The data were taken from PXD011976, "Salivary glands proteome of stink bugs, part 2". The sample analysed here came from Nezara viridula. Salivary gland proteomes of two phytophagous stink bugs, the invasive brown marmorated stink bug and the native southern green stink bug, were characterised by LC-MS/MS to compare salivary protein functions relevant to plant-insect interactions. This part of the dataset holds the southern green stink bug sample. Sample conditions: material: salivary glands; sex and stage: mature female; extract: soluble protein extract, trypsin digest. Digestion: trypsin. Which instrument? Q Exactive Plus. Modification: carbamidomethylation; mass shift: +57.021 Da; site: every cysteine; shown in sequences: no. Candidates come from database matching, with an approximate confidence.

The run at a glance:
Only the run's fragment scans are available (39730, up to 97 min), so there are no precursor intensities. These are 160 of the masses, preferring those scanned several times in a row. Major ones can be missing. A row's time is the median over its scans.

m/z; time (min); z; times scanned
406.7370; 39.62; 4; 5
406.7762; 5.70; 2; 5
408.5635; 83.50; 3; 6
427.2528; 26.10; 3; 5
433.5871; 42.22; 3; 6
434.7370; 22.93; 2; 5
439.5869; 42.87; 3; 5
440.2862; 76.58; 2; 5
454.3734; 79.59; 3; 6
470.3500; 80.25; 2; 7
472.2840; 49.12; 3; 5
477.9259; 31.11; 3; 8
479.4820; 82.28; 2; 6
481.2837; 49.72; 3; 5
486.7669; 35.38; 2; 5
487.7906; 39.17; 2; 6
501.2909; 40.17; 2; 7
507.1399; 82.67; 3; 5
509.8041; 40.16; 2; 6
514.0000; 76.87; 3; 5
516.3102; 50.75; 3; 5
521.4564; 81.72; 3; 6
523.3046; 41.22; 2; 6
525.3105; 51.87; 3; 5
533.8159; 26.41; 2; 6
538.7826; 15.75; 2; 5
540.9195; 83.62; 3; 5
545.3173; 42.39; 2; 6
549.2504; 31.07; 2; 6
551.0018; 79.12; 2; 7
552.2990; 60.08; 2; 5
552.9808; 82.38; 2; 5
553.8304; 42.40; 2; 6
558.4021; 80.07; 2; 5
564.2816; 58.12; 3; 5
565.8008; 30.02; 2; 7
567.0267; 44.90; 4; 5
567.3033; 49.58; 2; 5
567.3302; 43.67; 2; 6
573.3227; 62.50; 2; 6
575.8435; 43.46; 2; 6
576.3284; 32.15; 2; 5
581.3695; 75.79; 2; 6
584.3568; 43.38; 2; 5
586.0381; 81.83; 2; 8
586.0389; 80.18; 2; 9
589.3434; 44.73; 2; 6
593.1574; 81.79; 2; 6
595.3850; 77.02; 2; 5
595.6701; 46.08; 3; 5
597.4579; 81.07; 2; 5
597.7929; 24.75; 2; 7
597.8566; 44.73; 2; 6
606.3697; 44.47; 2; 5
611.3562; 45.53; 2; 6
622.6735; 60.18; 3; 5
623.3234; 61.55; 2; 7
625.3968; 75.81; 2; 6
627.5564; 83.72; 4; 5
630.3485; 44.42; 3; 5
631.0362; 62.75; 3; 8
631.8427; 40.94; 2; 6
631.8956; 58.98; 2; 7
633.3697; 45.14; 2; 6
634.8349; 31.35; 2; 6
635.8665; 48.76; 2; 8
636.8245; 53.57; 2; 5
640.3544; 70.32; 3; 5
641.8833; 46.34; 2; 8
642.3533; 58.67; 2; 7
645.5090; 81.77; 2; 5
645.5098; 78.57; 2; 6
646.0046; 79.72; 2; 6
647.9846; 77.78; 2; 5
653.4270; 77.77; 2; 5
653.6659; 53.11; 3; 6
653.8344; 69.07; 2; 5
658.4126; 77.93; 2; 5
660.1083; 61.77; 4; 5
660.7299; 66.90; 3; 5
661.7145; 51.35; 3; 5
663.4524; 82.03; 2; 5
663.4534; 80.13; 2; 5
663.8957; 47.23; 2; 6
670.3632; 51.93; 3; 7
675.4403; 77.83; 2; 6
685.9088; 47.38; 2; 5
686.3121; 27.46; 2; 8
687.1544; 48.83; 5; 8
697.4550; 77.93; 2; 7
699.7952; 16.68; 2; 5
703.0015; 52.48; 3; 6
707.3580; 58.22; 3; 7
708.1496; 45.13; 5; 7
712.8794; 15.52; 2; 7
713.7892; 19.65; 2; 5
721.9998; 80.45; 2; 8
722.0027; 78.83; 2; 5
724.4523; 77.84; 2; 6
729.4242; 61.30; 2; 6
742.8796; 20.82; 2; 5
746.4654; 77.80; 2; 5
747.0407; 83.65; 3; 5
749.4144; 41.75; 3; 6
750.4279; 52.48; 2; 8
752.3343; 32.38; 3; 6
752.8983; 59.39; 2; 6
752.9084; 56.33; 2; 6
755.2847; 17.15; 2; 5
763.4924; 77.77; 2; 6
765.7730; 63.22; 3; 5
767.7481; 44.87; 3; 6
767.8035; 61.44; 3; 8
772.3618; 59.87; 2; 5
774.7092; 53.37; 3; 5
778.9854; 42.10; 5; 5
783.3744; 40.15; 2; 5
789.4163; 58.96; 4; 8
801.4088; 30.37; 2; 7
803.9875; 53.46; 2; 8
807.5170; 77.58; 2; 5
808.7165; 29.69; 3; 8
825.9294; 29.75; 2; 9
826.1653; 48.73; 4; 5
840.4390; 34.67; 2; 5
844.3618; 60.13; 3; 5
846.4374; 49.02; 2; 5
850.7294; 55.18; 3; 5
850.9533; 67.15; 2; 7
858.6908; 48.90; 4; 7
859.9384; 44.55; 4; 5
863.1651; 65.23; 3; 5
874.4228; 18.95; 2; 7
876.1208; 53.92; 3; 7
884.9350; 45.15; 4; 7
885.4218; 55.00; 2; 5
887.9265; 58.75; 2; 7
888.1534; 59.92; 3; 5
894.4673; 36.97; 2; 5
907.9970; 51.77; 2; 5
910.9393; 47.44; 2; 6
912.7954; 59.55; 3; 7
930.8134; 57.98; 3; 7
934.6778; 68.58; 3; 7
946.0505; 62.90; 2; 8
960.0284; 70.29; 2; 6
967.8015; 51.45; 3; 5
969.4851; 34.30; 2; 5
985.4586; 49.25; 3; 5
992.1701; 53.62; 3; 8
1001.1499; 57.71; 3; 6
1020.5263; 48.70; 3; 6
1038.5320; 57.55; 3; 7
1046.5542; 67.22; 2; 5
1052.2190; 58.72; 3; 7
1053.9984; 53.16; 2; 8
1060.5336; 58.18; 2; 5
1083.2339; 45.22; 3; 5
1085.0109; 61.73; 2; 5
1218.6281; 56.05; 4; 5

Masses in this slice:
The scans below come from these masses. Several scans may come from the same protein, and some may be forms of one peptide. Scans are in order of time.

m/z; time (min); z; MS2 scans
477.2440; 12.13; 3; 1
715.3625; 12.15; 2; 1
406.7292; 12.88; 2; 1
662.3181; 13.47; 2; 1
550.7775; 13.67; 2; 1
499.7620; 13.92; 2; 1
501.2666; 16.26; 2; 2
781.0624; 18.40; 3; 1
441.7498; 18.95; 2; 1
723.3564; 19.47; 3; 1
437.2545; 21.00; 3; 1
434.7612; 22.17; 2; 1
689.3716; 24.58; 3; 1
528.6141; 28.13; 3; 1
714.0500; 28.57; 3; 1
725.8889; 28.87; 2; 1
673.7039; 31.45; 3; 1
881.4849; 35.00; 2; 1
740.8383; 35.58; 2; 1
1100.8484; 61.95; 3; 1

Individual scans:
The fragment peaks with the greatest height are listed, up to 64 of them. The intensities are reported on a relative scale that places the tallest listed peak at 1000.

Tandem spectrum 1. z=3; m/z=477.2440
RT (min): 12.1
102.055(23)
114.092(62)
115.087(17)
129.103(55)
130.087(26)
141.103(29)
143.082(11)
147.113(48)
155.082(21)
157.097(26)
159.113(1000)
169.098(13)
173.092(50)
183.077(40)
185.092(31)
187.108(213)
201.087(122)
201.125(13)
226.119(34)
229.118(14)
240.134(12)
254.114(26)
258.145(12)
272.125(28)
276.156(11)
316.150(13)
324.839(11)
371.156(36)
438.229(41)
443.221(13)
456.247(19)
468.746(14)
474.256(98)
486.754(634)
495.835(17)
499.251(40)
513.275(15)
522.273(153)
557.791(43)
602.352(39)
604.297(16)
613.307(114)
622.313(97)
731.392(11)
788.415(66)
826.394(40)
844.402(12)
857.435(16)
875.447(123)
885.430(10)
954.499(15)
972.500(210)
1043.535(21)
Peak assignments:
147.113 y1
276.156 y2
474.256 y4
602.352 y5
731.392 y6
788.415 y7
875.447 y8
438.229 y8++
972.500 y9
486.754 y9++
1043.535 y10
522.273 y10++
557.791 y11++
622.313 y12++
187.108 b2
316.150 b3
129.103 y1-H2O
130.087 y1-NH3
258.145 y2-H2O
456.247 y4-H2O
229.118 y4-NH3++
857.435 y8-H2O
954.499 y9-H2O
613.307 y12-H2O++
169.098 b2-H2O
159.113 a2
115.087 internal-AA-CO
143.082 internal-AA
157.097 internal-PS-CO
173.092 internal-EA-CO
183.077 internal-EA-H2O
185.092 internal-PS
201.087 internal-EA
240.134 internal-AAP
254.114 internal-EAA-H2O
272.125 internal-EAA
371.156 internal-PSGE
499.251 internal-PSGEK
102.055 imm. E
Matches:
- SVEAAPSGEKPTEK (almost certain, 99%)
From: glycogenin glucosyltransferase (NEZAVI_LOCUS9127, A0A9P0HD30)

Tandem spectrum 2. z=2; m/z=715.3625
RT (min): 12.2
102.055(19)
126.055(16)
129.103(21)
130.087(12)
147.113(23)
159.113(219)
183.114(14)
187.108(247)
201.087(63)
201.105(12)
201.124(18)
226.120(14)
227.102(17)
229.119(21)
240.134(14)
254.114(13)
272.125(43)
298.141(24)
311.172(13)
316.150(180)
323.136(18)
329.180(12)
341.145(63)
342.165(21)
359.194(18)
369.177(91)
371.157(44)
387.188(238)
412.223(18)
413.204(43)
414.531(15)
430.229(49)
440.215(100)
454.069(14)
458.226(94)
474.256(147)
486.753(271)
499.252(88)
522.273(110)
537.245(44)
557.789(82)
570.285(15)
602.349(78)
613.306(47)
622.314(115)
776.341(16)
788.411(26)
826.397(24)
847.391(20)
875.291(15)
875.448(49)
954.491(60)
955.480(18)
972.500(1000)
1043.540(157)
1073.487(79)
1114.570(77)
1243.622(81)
Same neutral mass as scan 1, at another charge and at about the same time. Shared peaks include scan 1's y7, y8, y9, y9++, y10, y10++, y11++ and y12++.
Peak assignments:
147.113 y1
474.256 y4
602.349 y5
788.411 y7
875.448 y8
972.500 y9
486.753 y9++
1043.540 y10
522.273 y10++
1114.570 y11
557.789 y11++
1243.622 y12
622.314 y12++
187.108 b2
316.150 b3
387.188 b4
458.226 b5
129.103 y1-H2O
130.087 y1-NH3
359.194 y3-H2O
954.491 y9-H2O
955.480 y9-NH3
613.306 y12-H2O++
298.141 b3-H2O
369.177 b4-H2O
440.215 b5-H2O
159.113 a2
430.229 a5
201.087 internal-EA
201.124 internal-VE-CO
229.119 internal-VE
240.134 internal-AAP
254.114 internal-EAA-H2O
272.125 internal-EAA
371.157 internal-PSGE
499.252 internal-PSGEK
102.055 imm. E
Matches:
- SVEAAPSGEKPTEK (almost certain, 99%)
From: glycogenin glucosyltransferase (NEZAVI_LOCUS9127, A0A9P0HD30)

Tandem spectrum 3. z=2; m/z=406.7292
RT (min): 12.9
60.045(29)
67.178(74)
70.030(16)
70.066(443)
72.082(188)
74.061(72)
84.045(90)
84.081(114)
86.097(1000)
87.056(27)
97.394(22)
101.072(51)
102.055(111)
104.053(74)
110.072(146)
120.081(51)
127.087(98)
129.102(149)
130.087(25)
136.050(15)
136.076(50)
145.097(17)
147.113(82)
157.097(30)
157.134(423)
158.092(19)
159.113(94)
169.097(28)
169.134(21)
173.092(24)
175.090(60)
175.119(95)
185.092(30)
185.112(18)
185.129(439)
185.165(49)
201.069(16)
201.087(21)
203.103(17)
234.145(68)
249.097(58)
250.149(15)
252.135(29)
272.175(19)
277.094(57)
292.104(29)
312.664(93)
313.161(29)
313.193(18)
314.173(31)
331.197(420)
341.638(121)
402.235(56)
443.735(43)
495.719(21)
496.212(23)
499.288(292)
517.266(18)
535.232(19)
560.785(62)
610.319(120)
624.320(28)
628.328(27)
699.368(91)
Peak assignments:
147.113 y1
234.145 y2
331.197 y3
402.235 y4
499.288 y5
250.149 y5++
628.328 y6
699.368 y7
185.129 b2
314.173 b3
129.102 y1-H2O
130.087 y1-NH3
610.319 y6-H2O
157.134 a2
157.097 internal-PS-CO
169.097 internal-PA
173.092 internal-AE-CO
185.092 internal-PS
201.087 internal-AE
60.045 imm. S
70.066 imm. P
84.045 imm. E-H2O
84.081 imm. K-NH3
86.097 imm. L/I
102.055 imm. E
Matches:
- LAEPAPSK (almost certain, 99%)
From: glycogenin glucosyltransferase (NEZAVI_LOCUS9127, A0A9P0HD30)

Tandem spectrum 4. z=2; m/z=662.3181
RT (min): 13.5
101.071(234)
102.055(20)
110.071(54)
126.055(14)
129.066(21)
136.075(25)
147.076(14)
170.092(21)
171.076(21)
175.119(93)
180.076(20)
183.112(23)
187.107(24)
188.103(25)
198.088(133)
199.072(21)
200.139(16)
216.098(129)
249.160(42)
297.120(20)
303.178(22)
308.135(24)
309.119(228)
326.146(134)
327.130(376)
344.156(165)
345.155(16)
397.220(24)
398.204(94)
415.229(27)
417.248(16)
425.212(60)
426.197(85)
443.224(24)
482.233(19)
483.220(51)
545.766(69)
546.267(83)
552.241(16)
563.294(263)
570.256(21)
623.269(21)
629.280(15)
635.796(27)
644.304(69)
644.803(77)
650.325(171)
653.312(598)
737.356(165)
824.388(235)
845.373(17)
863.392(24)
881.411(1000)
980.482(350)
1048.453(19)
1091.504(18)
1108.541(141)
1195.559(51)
Peak assignments:
175.119 y1
303.178 y2
563.294 y4
650.325 y5
737.356 y6
824.388 y7
881.411 y8
980.482 y9
1108.541 y10
1195.559 y11
216.098 b2
344.156 b3
443.224 b4
546.267 y4-NH3
863.392 y8-H2O
1091.504 y10-NH3
545.766 y10-H2O++
198.088 b2-H2O
199.072 b2-NH3
326.146 b3-H2O
327.130 b3-NH3
425.212 b4-H2O
426.197 b4-NH3
482.233 b5-H2O
483.220 b5-NH3
570.256 b6-NH3
101.071 a1
188.103 a2
415.229 a4
653.312 p-H2O++
136.075 imm. Y
Matches:
- QSQVGSSSPYQR (almost certain, 99%)
From: glycogenin glucosyltransferase (NEZAVI_LOCUS9127, A0A9P0HD30)

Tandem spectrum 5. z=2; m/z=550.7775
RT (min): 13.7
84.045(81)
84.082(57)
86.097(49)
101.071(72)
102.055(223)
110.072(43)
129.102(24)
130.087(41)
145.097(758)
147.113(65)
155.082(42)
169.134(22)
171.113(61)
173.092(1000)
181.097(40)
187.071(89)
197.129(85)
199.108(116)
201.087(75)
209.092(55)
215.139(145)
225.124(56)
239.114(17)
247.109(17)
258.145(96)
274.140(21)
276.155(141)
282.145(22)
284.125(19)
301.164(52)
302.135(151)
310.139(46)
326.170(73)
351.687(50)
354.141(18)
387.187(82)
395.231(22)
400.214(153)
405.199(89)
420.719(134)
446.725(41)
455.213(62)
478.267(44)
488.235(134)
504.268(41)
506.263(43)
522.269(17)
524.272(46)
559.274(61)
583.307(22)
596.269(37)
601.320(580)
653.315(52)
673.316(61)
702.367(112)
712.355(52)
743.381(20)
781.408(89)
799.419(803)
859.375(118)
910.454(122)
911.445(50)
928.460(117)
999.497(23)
Peak assignments:
147.113 y1
276.155 y2
405.199 y3
504.268 y4
601.320 y5
301.164 y5++
702.367 y6
351.687 y6++
799.419 y7
400.214 y7++
928.460 y8
999.497 y9
173.092 b2
302.135 b3
129.102 y1-H2O
130.087 y1-NH3
258.145 y2-H2O
387.187 y3-H2O
583.307 y5-H2O
781.408 y7-H2O
910.454 y8-H2O
155.082 b2-H2O
284.125 b3-H2O
145.097 a2
274.140 a3
169.134 internal-PV-CO
171.113 internal-PT-CO
181.097 internal-PT-H2O
197.129 internal-PV
199.108 internal-PT
201.087 internal-AE
326.170 internal-PVE
395.231 internal-PTPV
455.213 internal-PVEE
524.272 internal-PTPVE
653.315 internal-PTPVEE
84.045 imm. E-H2O
84.082 imm. K-NH3
102.055 imm. E
Matches:
- TAEPTPVEEK (almost certain, 99%)
From: glycogenin glucosyltransferase (NEZAVI_LOCUS9127, A0A9P0HD30)

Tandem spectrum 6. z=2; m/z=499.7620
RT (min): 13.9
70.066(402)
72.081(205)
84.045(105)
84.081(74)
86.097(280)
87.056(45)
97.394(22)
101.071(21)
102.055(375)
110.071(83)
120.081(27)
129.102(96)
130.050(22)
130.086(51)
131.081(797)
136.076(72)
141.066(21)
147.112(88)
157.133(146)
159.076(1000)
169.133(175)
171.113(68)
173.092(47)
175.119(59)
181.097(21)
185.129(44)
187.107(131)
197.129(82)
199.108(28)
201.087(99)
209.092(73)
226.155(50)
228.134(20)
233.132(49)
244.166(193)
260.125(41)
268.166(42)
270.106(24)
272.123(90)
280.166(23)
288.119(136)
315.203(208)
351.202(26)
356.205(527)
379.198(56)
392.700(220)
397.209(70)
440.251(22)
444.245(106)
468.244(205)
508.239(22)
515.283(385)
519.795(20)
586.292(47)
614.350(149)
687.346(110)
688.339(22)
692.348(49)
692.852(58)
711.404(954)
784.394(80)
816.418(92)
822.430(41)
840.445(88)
Peak assignments:
147.112 y1
244.166 y2
315.203 y3
444.245 y4
515.283 y5
614.350 y6
711.404 y7
356.205 y7++
840.445 y8
159.076 b2
288.119 b3
129.102 y1-H2O
130.086 y1-NH3
226.155 y2-H2O
822.430 y8-H2O
141.066 b2-H2O
270.106 b3-H2O
131.081 a2
260.125 a3
169.133 internal-PV-CO
171.113 internal-VA
173.092 internal-AE-CO
197.129 internal-PV
201.087 internal-AE
268.166 internal-PVA
272.123 internal-AEA
397.209 internal-AEPV
468.244 internal-PVAEA
70.066 imm. P
72.081 imm. V
84.045 imm. E-H2O
84.081 imm. K-NH3
102.055 imm. E
Matches:
- SAEPVAEAPK (almost certain, 99%)
From: glycogenin glucosyltransferase (NEZAVI_LOCUS9127, A0A9P0HD30)

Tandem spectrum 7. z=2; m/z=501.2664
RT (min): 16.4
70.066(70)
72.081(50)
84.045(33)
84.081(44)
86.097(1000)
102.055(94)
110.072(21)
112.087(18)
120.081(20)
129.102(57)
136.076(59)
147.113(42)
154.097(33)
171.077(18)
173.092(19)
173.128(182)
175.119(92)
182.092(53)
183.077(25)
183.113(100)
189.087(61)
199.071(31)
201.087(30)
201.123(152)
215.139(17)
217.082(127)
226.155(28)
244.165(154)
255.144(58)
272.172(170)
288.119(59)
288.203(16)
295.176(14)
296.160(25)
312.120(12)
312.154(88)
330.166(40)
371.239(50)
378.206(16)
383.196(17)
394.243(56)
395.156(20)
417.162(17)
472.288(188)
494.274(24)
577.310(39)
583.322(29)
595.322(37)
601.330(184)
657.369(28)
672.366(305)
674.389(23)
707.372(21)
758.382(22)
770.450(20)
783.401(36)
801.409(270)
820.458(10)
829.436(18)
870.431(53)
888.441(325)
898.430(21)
Peak assignments:
175.119 y1
272.172 y2
371.239 y3
472.288 y4
601.330 y5
672.366 y6
801.409 y7
888.441 y8
201.123 b2
330.166 b3
255.144 y2-NH3
583.322 y5-H2O
783.401 y7-H2O
870.431 y8-H2O
183.113 b2-H2O
312.154 b3-H2O
383.196 b4-H2O
173.128 a2
173.092 internal-EA-CO
183.077 internal-EA-H2O
189.087 internal-SE-CO
199.071 internal-SE-H2O
201.087 internal-EA
217.082 internal-SE
288.119 internal-SEA
417.162 internal-SEAE
70.066 imm. P
72.081 imm. V
84.045 imm. E-H2O
86.097 imm. L/I
102.055 imm. E
112.087 imm. R-NH3
Matches:
- ISEAETVPR (almost certain, 99%)
From: glycogenin glucosyltransferase (NEZAVI_LOCUS9127, A0A9P0HD30)

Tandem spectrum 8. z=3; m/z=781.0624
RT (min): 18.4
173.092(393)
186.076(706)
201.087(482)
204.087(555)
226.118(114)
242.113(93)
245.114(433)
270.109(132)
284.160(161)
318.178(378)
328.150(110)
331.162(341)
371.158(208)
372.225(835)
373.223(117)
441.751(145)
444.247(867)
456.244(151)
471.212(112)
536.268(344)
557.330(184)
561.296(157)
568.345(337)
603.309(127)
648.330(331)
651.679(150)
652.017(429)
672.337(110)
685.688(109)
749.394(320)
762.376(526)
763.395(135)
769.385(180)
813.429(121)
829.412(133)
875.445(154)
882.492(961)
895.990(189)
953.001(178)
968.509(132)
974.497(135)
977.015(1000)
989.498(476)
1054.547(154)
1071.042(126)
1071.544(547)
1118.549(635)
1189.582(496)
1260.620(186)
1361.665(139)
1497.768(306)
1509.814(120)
Peak assignments:
444.247 y4
557.330 y5
882.492 y8
441.751 y8++
1497.768 y14
749.394 y14++
813.429 y15++
977.015 y18++
1071.042 y20++
201.087 b2
968.509 y18-NH3++
270.109 b3-H2O
371.158 b4-H2O
989.498 b19-NH3++
173.092 a2
328.150 internal-PTE
456.244 internal-PTEK
Matches:
- AESTPTEKPSESSKPVEIPAEK (highly likely, 90%)
From: glycogenin glucosyltransferase (NEZAVI_LOCUS9127, A0A9P0HD30)

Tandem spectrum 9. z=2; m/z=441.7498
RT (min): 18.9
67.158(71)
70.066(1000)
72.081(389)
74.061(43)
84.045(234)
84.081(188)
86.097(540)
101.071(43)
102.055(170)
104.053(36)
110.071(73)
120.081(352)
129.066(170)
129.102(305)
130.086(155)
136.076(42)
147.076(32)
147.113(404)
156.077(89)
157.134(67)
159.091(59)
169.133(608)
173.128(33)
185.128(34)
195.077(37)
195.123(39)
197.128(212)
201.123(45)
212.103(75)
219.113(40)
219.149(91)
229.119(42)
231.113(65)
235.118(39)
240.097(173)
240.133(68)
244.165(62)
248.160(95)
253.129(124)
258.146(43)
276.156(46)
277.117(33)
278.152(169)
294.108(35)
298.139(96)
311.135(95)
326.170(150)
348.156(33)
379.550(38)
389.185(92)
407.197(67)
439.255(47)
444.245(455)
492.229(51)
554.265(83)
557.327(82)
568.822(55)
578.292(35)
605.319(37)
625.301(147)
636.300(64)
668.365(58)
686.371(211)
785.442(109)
Peak assignments:
147.113 y1
276.156 y2
444.245 y4
557.327 y5
686.371 y6
785.442 y7
197.128 b2
326.170 b3
439.255 b4
129.102 y1-H2O
130.086 y1-NH3
258.146 y2-H2O
668.365 y6-H2O
169.133 a2
201.123 internal-VE-CO
229.119 internal-VE
298.139 internal-PAE
70.066 imm. P
72.081 imm. V
84.045 imm. E-H2O
84.081 imm. K-NH3
86.097 imm. L/I
102.055 imm. E
Matches:
- PVEIPAEK (almost certain, 99%)
From: glycogenin glucosyltransferase (NEZAVI_LOCUS9127, A0A9P0HD30)

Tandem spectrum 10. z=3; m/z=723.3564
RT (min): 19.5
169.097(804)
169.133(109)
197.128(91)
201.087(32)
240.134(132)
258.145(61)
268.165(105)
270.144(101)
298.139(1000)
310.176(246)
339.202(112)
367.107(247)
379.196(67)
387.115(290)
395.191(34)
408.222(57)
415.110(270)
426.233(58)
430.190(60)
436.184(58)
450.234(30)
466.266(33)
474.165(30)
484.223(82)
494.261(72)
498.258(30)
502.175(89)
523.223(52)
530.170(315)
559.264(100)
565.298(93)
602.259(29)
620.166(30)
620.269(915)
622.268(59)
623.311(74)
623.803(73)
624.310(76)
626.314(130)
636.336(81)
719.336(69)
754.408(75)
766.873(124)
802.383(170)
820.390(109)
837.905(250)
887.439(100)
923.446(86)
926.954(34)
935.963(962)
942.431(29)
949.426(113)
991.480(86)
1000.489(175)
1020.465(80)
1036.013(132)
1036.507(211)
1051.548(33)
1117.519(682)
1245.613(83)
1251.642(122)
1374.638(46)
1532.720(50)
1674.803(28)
Peak assignments:
436.184 y3
523.223 y4
620.269 y5
719.336 y6
820.390 y7
949.426 y8
1020.465 y9
1117.519 y10
559.264 y10++
1245.613 y11
623.311 y11++
1532.720 y14
766.873 y14++
802.383 y15++
1674.803 y16
837.905 y16++
887.439 y17++
935.963 y18++
624.310 y18+++
1000.489 y19++
1036.013 y20++
169.097 b2
298.139 b3
395.191 b4
494.261 b5
565.298 b6
636.336 b7
923.446 b10
1051.548 b11
258.145 y2-H2O
602.259 y5-H2O
926.954 y18-H2O++
991.480 y19-H2O++
270.144 a3
466.266 a5
169.133 internal-PV-CO
197.128 internal-PV
201.087 internal-AE
268.165 internal-PVA
339.202 internal-PVAA
426.233 internal-AEKP
474.165 internal-PSCE
498.258 internal-PAETV
1036.507 y20++ isotope
Matches:
- PAEPVAASAEKPAETVPSCEK (almost certain, 99%)
From: glycogenin glucosyltransferase (NEZAVI_LOCUS9127, A0A9P0HD30)

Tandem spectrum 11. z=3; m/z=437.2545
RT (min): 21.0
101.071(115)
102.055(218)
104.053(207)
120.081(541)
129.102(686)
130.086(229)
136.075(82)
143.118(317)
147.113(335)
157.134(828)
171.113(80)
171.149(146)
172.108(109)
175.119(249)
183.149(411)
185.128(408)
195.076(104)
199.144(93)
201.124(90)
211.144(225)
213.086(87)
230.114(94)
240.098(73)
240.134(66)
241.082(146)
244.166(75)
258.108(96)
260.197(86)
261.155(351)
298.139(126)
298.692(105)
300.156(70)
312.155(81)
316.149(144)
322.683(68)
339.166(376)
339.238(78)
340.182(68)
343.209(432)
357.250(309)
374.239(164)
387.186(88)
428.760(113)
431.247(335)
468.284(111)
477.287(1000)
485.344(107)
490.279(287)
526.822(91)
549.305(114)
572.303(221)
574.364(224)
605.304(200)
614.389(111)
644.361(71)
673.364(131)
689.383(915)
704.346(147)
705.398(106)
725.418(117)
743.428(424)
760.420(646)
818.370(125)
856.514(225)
Peak assignments:
147.113 y1
260.197 y2
357.250 y3
485.344 y4
614.389 y5
743.428 y6
856.514 y7
428.760 y7++
477.287 y8++
526.822 y9++
258.108 b2
129.102 y1-H2O
130.086 y1-NH3
339.238 y3-H2O
298.692 y5-H2O++
725.418 y6-H2O
468.284 y8-H2O++
240.098 b2-H2O
241.082 b2-NH3
339.166 b3-H2O
549.305 b5-H2O
101.071 a1
230.114 a2
431.247 p-H2O+++
387.186 internal-EEK
102.055 imm. E
Matches:
- QEVPLEEKPLK (highly likely, 90%)
From: glycogenin glucosyltransferase (NEZAVI_LOCUS9127, A0A9P0HD30)

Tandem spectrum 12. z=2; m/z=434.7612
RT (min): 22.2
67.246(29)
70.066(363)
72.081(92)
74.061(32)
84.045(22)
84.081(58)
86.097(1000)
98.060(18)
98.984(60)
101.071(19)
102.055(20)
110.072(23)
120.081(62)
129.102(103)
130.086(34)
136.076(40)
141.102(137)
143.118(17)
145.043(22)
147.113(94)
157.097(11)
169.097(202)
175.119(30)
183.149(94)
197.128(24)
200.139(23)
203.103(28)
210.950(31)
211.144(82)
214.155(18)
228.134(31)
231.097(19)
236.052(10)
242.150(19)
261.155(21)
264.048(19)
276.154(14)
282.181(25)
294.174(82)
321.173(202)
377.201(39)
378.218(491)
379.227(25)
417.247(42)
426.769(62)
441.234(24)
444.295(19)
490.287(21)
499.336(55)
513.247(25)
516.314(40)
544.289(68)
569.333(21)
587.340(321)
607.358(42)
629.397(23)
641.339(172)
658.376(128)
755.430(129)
Peak assignments:
147.113 y1
276.154 y2
377.201 y3
490.287 y4
587.340 y5
294.174 y5++
658.376 y6
755.430 y7
378.218 y7++
211.144 b2
282.181 b3
129.102 y1-H2O
130.086 y1-NH3
569.333 y5-H2O
183.149 a2
141.102 internal-PA-CO
169.097 internal-PA
203.103 internal-TE-CO
231.097 internal-TE
441.234 internal-PLTE
70.066 imm. P
74.061 imm. T
84.045 imm. E-H2O
84.081 imm. K-NH3
86.097 imm. L/I
102.055 imm. E
Matches:
- LPAPLTEK (almost certain, 99%)
From: glycogenin glucosyltransferase (NEZAVI_LOCUS9127, A0A9P0HD30)

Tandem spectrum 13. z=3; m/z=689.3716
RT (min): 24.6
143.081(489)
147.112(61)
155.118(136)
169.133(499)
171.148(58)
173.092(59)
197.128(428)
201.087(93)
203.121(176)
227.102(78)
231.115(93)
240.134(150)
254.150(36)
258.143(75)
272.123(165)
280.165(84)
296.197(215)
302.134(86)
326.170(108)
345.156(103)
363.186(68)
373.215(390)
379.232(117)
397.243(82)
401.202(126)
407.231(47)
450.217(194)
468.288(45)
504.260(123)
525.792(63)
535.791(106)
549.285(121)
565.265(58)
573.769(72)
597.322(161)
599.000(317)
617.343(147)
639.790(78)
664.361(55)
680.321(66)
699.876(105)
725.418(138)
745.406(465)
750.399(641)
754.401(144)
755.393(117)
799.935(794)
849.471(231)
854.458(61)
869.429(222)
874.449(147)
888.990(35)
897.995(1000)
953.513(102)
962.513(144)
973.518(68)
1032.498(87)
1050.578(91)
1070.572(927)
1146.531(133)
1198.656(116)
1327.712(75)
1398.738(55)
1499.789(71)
Peak assignments:
147.112 y1
363.186 y3
450.217 y4
549.285 y5
745.406 y7
874.449 y8
973.518 y9
1070.572 y10
535.791 y10++
1198.656 y11
1327.712 y12
664.361 y12++
1398.738 y13
699.876 y13++
1499.789 y14
750.399 y14++
799.935 y15++
849.471 y16++
897.995 y17++
599.000 y17+++
962.513 y18++
143.081 b2
272.123 b3
258.143 y2-H2O
173.092 y3-H2O++
888.990 y17-H2O++
953.513 y18-H2O++
169.133 internal-PV-CO
197.128 internal-PV
201.087 internal-AE
227.102 internal-EP
296.197 internal-PVV
302.134 internal-TAE
326.170 internal-EPV
397.243 internal-PVVT
401.202 internal-VTAE
597.322 internal-PVVTAE
Matches:
- AAEPVVTAEKPVEPVVSSEK (almost certain, 99%)
From: glycogenin glucosyltransferase (NEZAVI_LOCUS9127, A0A9P0HD30)

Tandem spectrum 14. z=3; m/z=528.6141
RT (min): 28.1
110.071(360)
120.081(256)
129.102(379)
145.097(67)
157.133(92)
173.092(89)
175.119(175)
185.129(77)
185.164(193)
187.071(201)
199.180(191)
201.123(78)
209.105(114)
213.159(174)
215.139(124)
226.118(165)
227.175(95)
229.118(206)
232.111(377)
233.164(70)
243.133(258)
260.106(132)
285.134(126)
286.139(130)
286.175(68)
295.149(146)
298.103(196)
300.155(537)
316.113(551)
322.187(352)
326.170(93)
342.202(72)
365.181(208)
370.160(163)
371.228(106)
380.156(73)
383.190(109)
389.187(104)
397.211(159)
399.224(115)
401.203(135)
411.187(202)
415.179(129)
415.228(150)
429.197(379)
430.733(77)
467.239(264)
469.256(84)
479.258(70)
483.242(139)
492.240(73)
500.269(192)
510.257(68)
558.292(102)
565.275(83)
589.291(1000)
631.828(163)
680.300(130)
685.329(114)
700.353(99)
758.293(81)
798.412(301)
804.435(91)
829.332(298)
Peak assignments:
175.119 y1
492.240 y3
589.291 y4
295.149 y4++
558.292 y9++
631.828 y10++
700.353 y11++
467.239 y11+++
185.129 b2
322.187 b3
469.256 b4
157.133 a2
415.179 internal-PWM
110.071 imm. H
120.081 imm. F
Matches:
- IAHFLGNNKPWMR (almost certain, 99%)
From: glycogenin glucosyltransferase (NEZAVI_LOCUS9127, A0A9P0HD30)

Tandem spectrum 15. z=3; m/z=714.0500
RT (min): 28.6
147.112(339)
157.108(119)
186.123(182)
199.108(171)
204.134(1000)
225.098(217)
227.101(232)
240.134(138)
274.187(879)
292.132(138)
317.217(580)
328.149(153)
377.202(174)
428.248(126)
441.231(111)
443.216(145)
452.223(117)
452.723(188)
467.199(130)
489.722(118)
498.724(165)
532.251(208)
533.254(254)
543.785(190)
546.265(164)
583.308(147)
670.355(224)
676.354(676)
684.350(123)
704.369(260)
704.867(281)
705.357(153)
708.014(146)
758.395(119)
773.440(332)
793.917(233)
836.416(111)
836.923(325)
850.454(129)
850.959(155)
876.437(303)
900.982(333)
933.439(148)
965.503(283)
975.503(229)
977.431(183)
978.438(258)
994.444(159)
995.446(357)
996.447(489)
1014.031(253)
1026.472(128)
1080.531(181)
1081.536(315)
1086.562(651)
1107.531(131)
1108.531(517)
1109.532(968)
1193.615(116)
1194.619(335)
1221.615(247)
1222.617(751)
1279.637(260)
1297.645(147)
Peak assignments:
147.112 y1
377.202 y3
773.440 y7
1086.562 y10
543.785 y10++
758.395 y14++
793.917 y15++
850.454 y16++
900.982 y17++
965.503 y18++
1014.031 y19++
676.354 y19+++
441.231 b4
684.350 b13++
328.149 internal-PET
583.308 internal-PETLAA
850.959 y16++ isotope
Matches:
- IPETLAATEKPSEPSVITEK (almost certain, 99%)
From: glycogenin glucosyltransferase (NEZAVI_LOCUS9127, A0A9P0HD30)

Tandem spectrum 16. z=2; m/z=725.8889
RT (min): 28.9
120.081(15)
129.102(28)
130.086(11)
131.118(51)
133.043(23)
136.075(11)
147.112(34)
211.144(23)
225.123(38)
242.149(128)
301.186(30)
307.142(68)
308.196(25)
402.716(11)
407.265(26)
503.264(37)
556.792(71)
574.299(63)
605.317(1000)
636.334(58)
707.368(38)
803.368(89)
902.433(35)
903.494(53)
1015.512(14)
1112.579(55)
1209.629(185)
Peak assignments:
147.112 y1
307.142 y2
503.264 y4
574.299 y5
803.368 y8
902.433 y9
1015.512 y10
1112.579 y11
556.792 y11++
1209.629 y12
605.317 y12++
242.149 b2
129.102 y1-H2O
130.086 y1-NH3
225.123 b2-NH3
211.144 internal-PL
308.196 internal-PPL
407.265 internal-PPLV
133.043 imm. C(cam)
Matches:
- IQPPLVGGDAPVCK (almost certain, 99%)
From: glycogenin glucosyltransferase (NEZAVI_LOCUS9127, A0A9P0HD30)

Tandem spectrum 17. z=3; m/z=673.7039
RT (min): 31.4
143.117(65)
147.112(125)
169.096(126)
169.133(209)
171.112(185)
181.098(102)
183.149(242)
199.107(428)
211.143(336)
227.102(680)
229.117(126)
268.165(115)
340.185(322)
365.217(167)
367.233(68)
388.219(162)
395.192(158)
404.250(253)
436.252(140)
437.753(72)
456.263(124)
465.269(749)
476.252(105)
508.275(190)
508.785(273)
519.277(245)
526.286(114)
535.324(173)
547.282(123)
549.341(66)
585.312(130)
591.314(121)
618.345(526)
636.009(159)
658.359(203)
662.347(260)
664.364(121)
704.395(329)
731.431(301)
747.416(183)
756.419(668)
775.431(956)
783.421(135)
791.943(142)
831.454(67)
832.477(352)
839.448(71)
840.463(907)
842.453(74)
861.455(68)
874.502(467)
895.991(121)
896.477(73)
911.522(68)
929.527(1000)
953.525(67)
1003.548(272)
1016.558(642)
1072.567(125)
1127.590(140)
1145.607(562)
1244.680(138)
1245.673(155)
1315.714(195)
Peak assignments:
147.112 y1
404.250 y3
519.277 y4
618.345 y5
731.431 y6
832.477 y7
929.527 y8
465.269 y8++
1016.558 y9
508.785 y9++
1145.607 y10
1244.680 y11
1315.714 y12
658.359 y12++
756.419 y14++
791.943 y15++
840.463 y16++
953.525 y18++
636.009 y18+++
211.143 b2
340.185 b3
508.275 b5
704.395 b7
775.431 b8
874.502 b9
1003.548 b10
911.522 y8-H2O
456.263 y8-H2O++
1127.590 y10-H2O
747.416 y14-H2O++
783.421 y15-NH3++
831.454 y16-H2O++
895.991 y17-H2O++
896.477 y17-NH3++
1072.567 b11-H2O
183.149 a2
143.117 internal-VA-CO
169.096 internal-PA
171.112 internal-VA
181.098 internal-PT-H2O
199.107 internal-PT
227.102 internal-PE
229.117 internal-VE
268.165 internal-APV
365.217 internal-PAPV
367.233 internal-PVAV
395.192 internal-PEPA
436.252 internal-PAPVA
526.286 internal-PTIVD
535.324 internal-PAPVAV
591.314 internal-PEPAPV
1245.673 y11 isotope
Matches:
- LPEPAPVAVESPTIVDKEK (almost certain, 99%)
From: glycogenin glucosyltransferase (NEZAVI_LOCUS9127, A0A9P0HD30)

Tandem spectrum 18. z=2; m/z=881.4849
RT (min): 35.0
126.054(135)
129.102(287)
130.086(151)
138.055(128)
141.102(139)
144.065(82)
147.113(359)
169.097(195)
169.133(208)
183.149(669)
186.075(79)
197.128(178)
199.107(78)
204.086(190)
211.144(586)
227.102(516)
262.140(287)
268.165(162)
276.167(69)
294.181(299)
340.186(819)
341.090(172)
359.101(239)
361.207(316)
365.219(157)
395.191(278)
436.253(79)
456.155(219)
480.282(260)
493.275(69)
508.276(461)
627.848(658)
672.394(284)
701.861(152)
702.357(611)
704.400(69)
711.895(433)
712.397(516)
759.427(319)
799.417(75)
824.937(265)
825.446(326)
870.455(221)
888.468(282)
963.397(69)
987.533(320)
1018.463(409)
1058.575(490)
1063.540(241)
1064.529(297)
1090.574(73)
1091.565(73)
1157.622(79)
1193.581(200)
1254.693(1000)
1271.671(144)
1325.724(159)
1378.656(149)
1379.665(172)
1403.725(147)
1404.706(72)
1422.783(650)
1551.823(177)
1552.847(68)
Compared with scan 17, the neutral mass is about 257.13 Da lighter. Recurring here: scan 17's b2, b3, b5, b7 and y1. Shifted by that mass: scan 17's y4 to 262.140 (y2 here), y5 to 361.207 (y3 here), y8 to 672.394 (y6 here), y9 to 759.427 (y7 here), y10 to 888.468 (y8 here).
Peak assignments:
147.113 y1
262.140 y2
361.207 y3
672.394 y6
759.427 y7
888.468 y8
987.533 y9
1058.575 y10
1157.622 y11
1254.693 y12
627.848 y12++
1325.724 y13
1422.783 y14
711.895 y14++
1551.823 y15
824.937 y16++
211.144 b2
340.186 b3
508.276 b5
704.400 b7
1090.574 b11
129.102 y1-H2O
130.086 y1-NH3
870.455 y8-H2O
183.149 a2
480.282 a5
141.102 internal-PA-CO
169.097 internal-PA
169.133 internal-PV-CO
197.128 internal-PV
199.107 internal-PT
227.102 internal-PE
268.165 internal-APV
365.219 internal-PAPV
395.191 internal-PEPA
436.253 internal-PAPVA
712.397 y14++ isotope
825.446 y16++ isotope
Matches:
- LPEPAPVAVESPTIVDK (almost certain, 99%)
From: glycogenin glucosyltransferase (NEZAVI_LOCUS9127, A0A9P0HD30)

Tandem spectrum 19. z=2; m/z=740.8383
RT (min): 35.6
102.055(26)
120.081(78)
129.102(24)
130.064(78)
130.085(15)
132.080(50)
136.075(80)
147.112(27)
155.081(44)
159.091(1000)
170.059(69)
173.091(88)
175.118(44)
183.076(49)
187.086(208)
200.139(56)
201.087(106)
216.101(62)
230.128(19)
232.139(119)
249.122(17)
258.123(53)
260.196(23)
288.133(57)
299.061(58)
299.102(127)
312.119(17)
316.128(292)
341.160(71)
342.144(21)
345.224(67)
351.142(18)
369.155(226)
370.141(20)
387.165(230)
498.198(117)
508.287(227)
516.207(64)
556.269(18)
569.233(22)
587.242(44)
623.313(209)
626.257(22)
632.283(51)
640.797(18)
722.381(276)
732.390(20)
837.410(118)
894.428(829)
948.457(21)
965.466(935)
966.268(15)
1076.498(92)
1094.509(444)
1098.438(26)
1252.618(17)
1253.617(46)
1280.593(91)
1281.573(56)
Peak assignments:
175.118 y1
232.139 y2
345.224 y3
508.287 y4
623.313 y5
722.381 y6
837.410 y7
894.428 y8
965.466 y9
1094.509 y10
1280.593 y11
640.797 y11++
201.087 b2
387.165 b3
516.207 b4
587.242 b5
1076.498 y10-H2O
632.283 y11-NH3++
183.076 b2-H2O
369.155 b3-H2O
498.198 b4-H2O
569.233 b5-H2O
626.257 b6-H2O
102.055 a1
173.091 a2
230.128 internal-AW-CO
258.123 internal-AW
288.133 internal-WE-CO
316.128 internal-WE
136.075 imm. Y
159.091 imm. W
Matches:
- EAWEAGDVDYLGR (almost certain, 99%)
From: glycogenin glucosyltransferase (NEZAVI_LOCUS9127, A0A9P0HD30)

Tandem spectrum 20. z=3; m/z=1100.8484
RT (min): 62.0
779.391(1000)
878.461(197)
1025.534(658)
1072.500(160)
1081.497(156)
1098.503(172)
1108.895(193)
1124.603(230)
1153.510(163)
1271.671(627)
Peak assignments:
779.391 y7
878.461 y8
1025.534 y9
1124.603 y10
1271.671 y11
1153.510 b11
Matches:
- EELSAAPDPGWPDCFNSGVFVFVPSEATFK (about even, 60%)
From: glycogenin glucosyltransferase (NEZAVI_LOCUS9127, A0A9P0HD30), if the peptide is right

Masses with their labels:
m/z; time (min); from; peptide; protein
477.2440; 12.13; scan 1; SVEAAPSGEKPTEK; glycogenin glucosyltransferase (A0A9P0HD30)
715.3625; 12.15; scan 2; SVEAAPSGEKPTEK; glycogenin glucosyltransferase (A0A9P0HD30)
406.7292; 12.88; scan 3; LAEPAPSK; glycogenin glucosyltransferase (A0A9P0HD30)
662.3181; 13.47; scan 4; QSQVGSSSPYQR; glycogenin glucosyltransferase (A0A9P0HD30)
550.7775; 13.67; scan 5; TAEPTPVEEK; glycogenin glucosyltransferase (A0A9P0HD30)
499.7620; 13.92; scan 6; SAEPVAEAPK; glycogenin glucosyltransferase (A0A9P0HD30)
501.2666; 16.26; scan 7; ISEAETVPR; glycogenin glucosyltransferase (A0A9P0HD30)
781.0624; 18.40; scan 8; AESTPTEKPSESSKPVEIPAEK; glycogenin glucosyltransferase (A0A9P0HD30)
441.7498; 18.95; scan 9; PVEIPAEK; glycogenin glucosyltransferase (A0A9P0HD30)
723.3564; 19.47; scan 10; PAEPVAASAEKPAETVPSCEK; glycogenin glucosyltransferase (A0A9P0HD30)
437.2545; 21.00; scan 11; QEVPLEEKPLK; glycogenin glucosyltransferase (A0A9P0HD30)
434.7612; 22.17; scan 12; LPAPLTEK; glycogenin glucosyltransferase (A0A9P0HD30)
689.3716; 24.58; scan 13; AAEPVVTAEKPVEPVVSSEK; glycogenin glucosyltransferase (A0A9P0HD30)
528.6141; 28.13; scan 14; IAHFLGNNKPWMR; glycogenin glucosyltransferase (A0A9P0HD30)
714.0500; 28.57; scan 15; IPETLAATEKPSEPSVITEK; glycogenin glucosyltransferase (A0A9P0HD30)
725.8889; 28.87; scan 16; IQPPLVGGDAPVCK; glycogenin glucosyltransferase (A0A9P0HD30)
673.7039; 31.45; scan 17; LPEPAPVAVESPTIVDKEK; glycogenin glucosyltransferase (A0A9P0HD30)
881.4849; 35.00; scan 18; LPEPAPVAVESPTIVDK; glycogenin glucosyltransferase (A0A9P0HD30)
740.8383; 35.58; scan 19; EAWEAGDVDYLGR; glycogenin glucosyltransferase (A0A9P0HD30)
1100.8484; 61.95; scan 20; EELSAAPDPGWPDCFNSGVFVFVPSEATFK (uncertain); glycogenin glucosyltransferase (A0A9P0HD30), if the peptide is right

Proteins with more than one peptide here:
- Scans 1, 2, 3, 4, 5, 6, 7, 8, 9, 10, 11, 12, 13, 14, 15, 16, 17, 18 and 19: 18 peptides of glycogenin glucosyltransferase (NEZAVI_LOCUS9127, A0A9P0HD30). These scans cover residues 210-234, 270-282, 336-343, 491-519, 541-599, 601-632, 636-646, 651-660, 664-672, 685-698 and 747-760 of its 828 residues. Scan 20 may belong here too.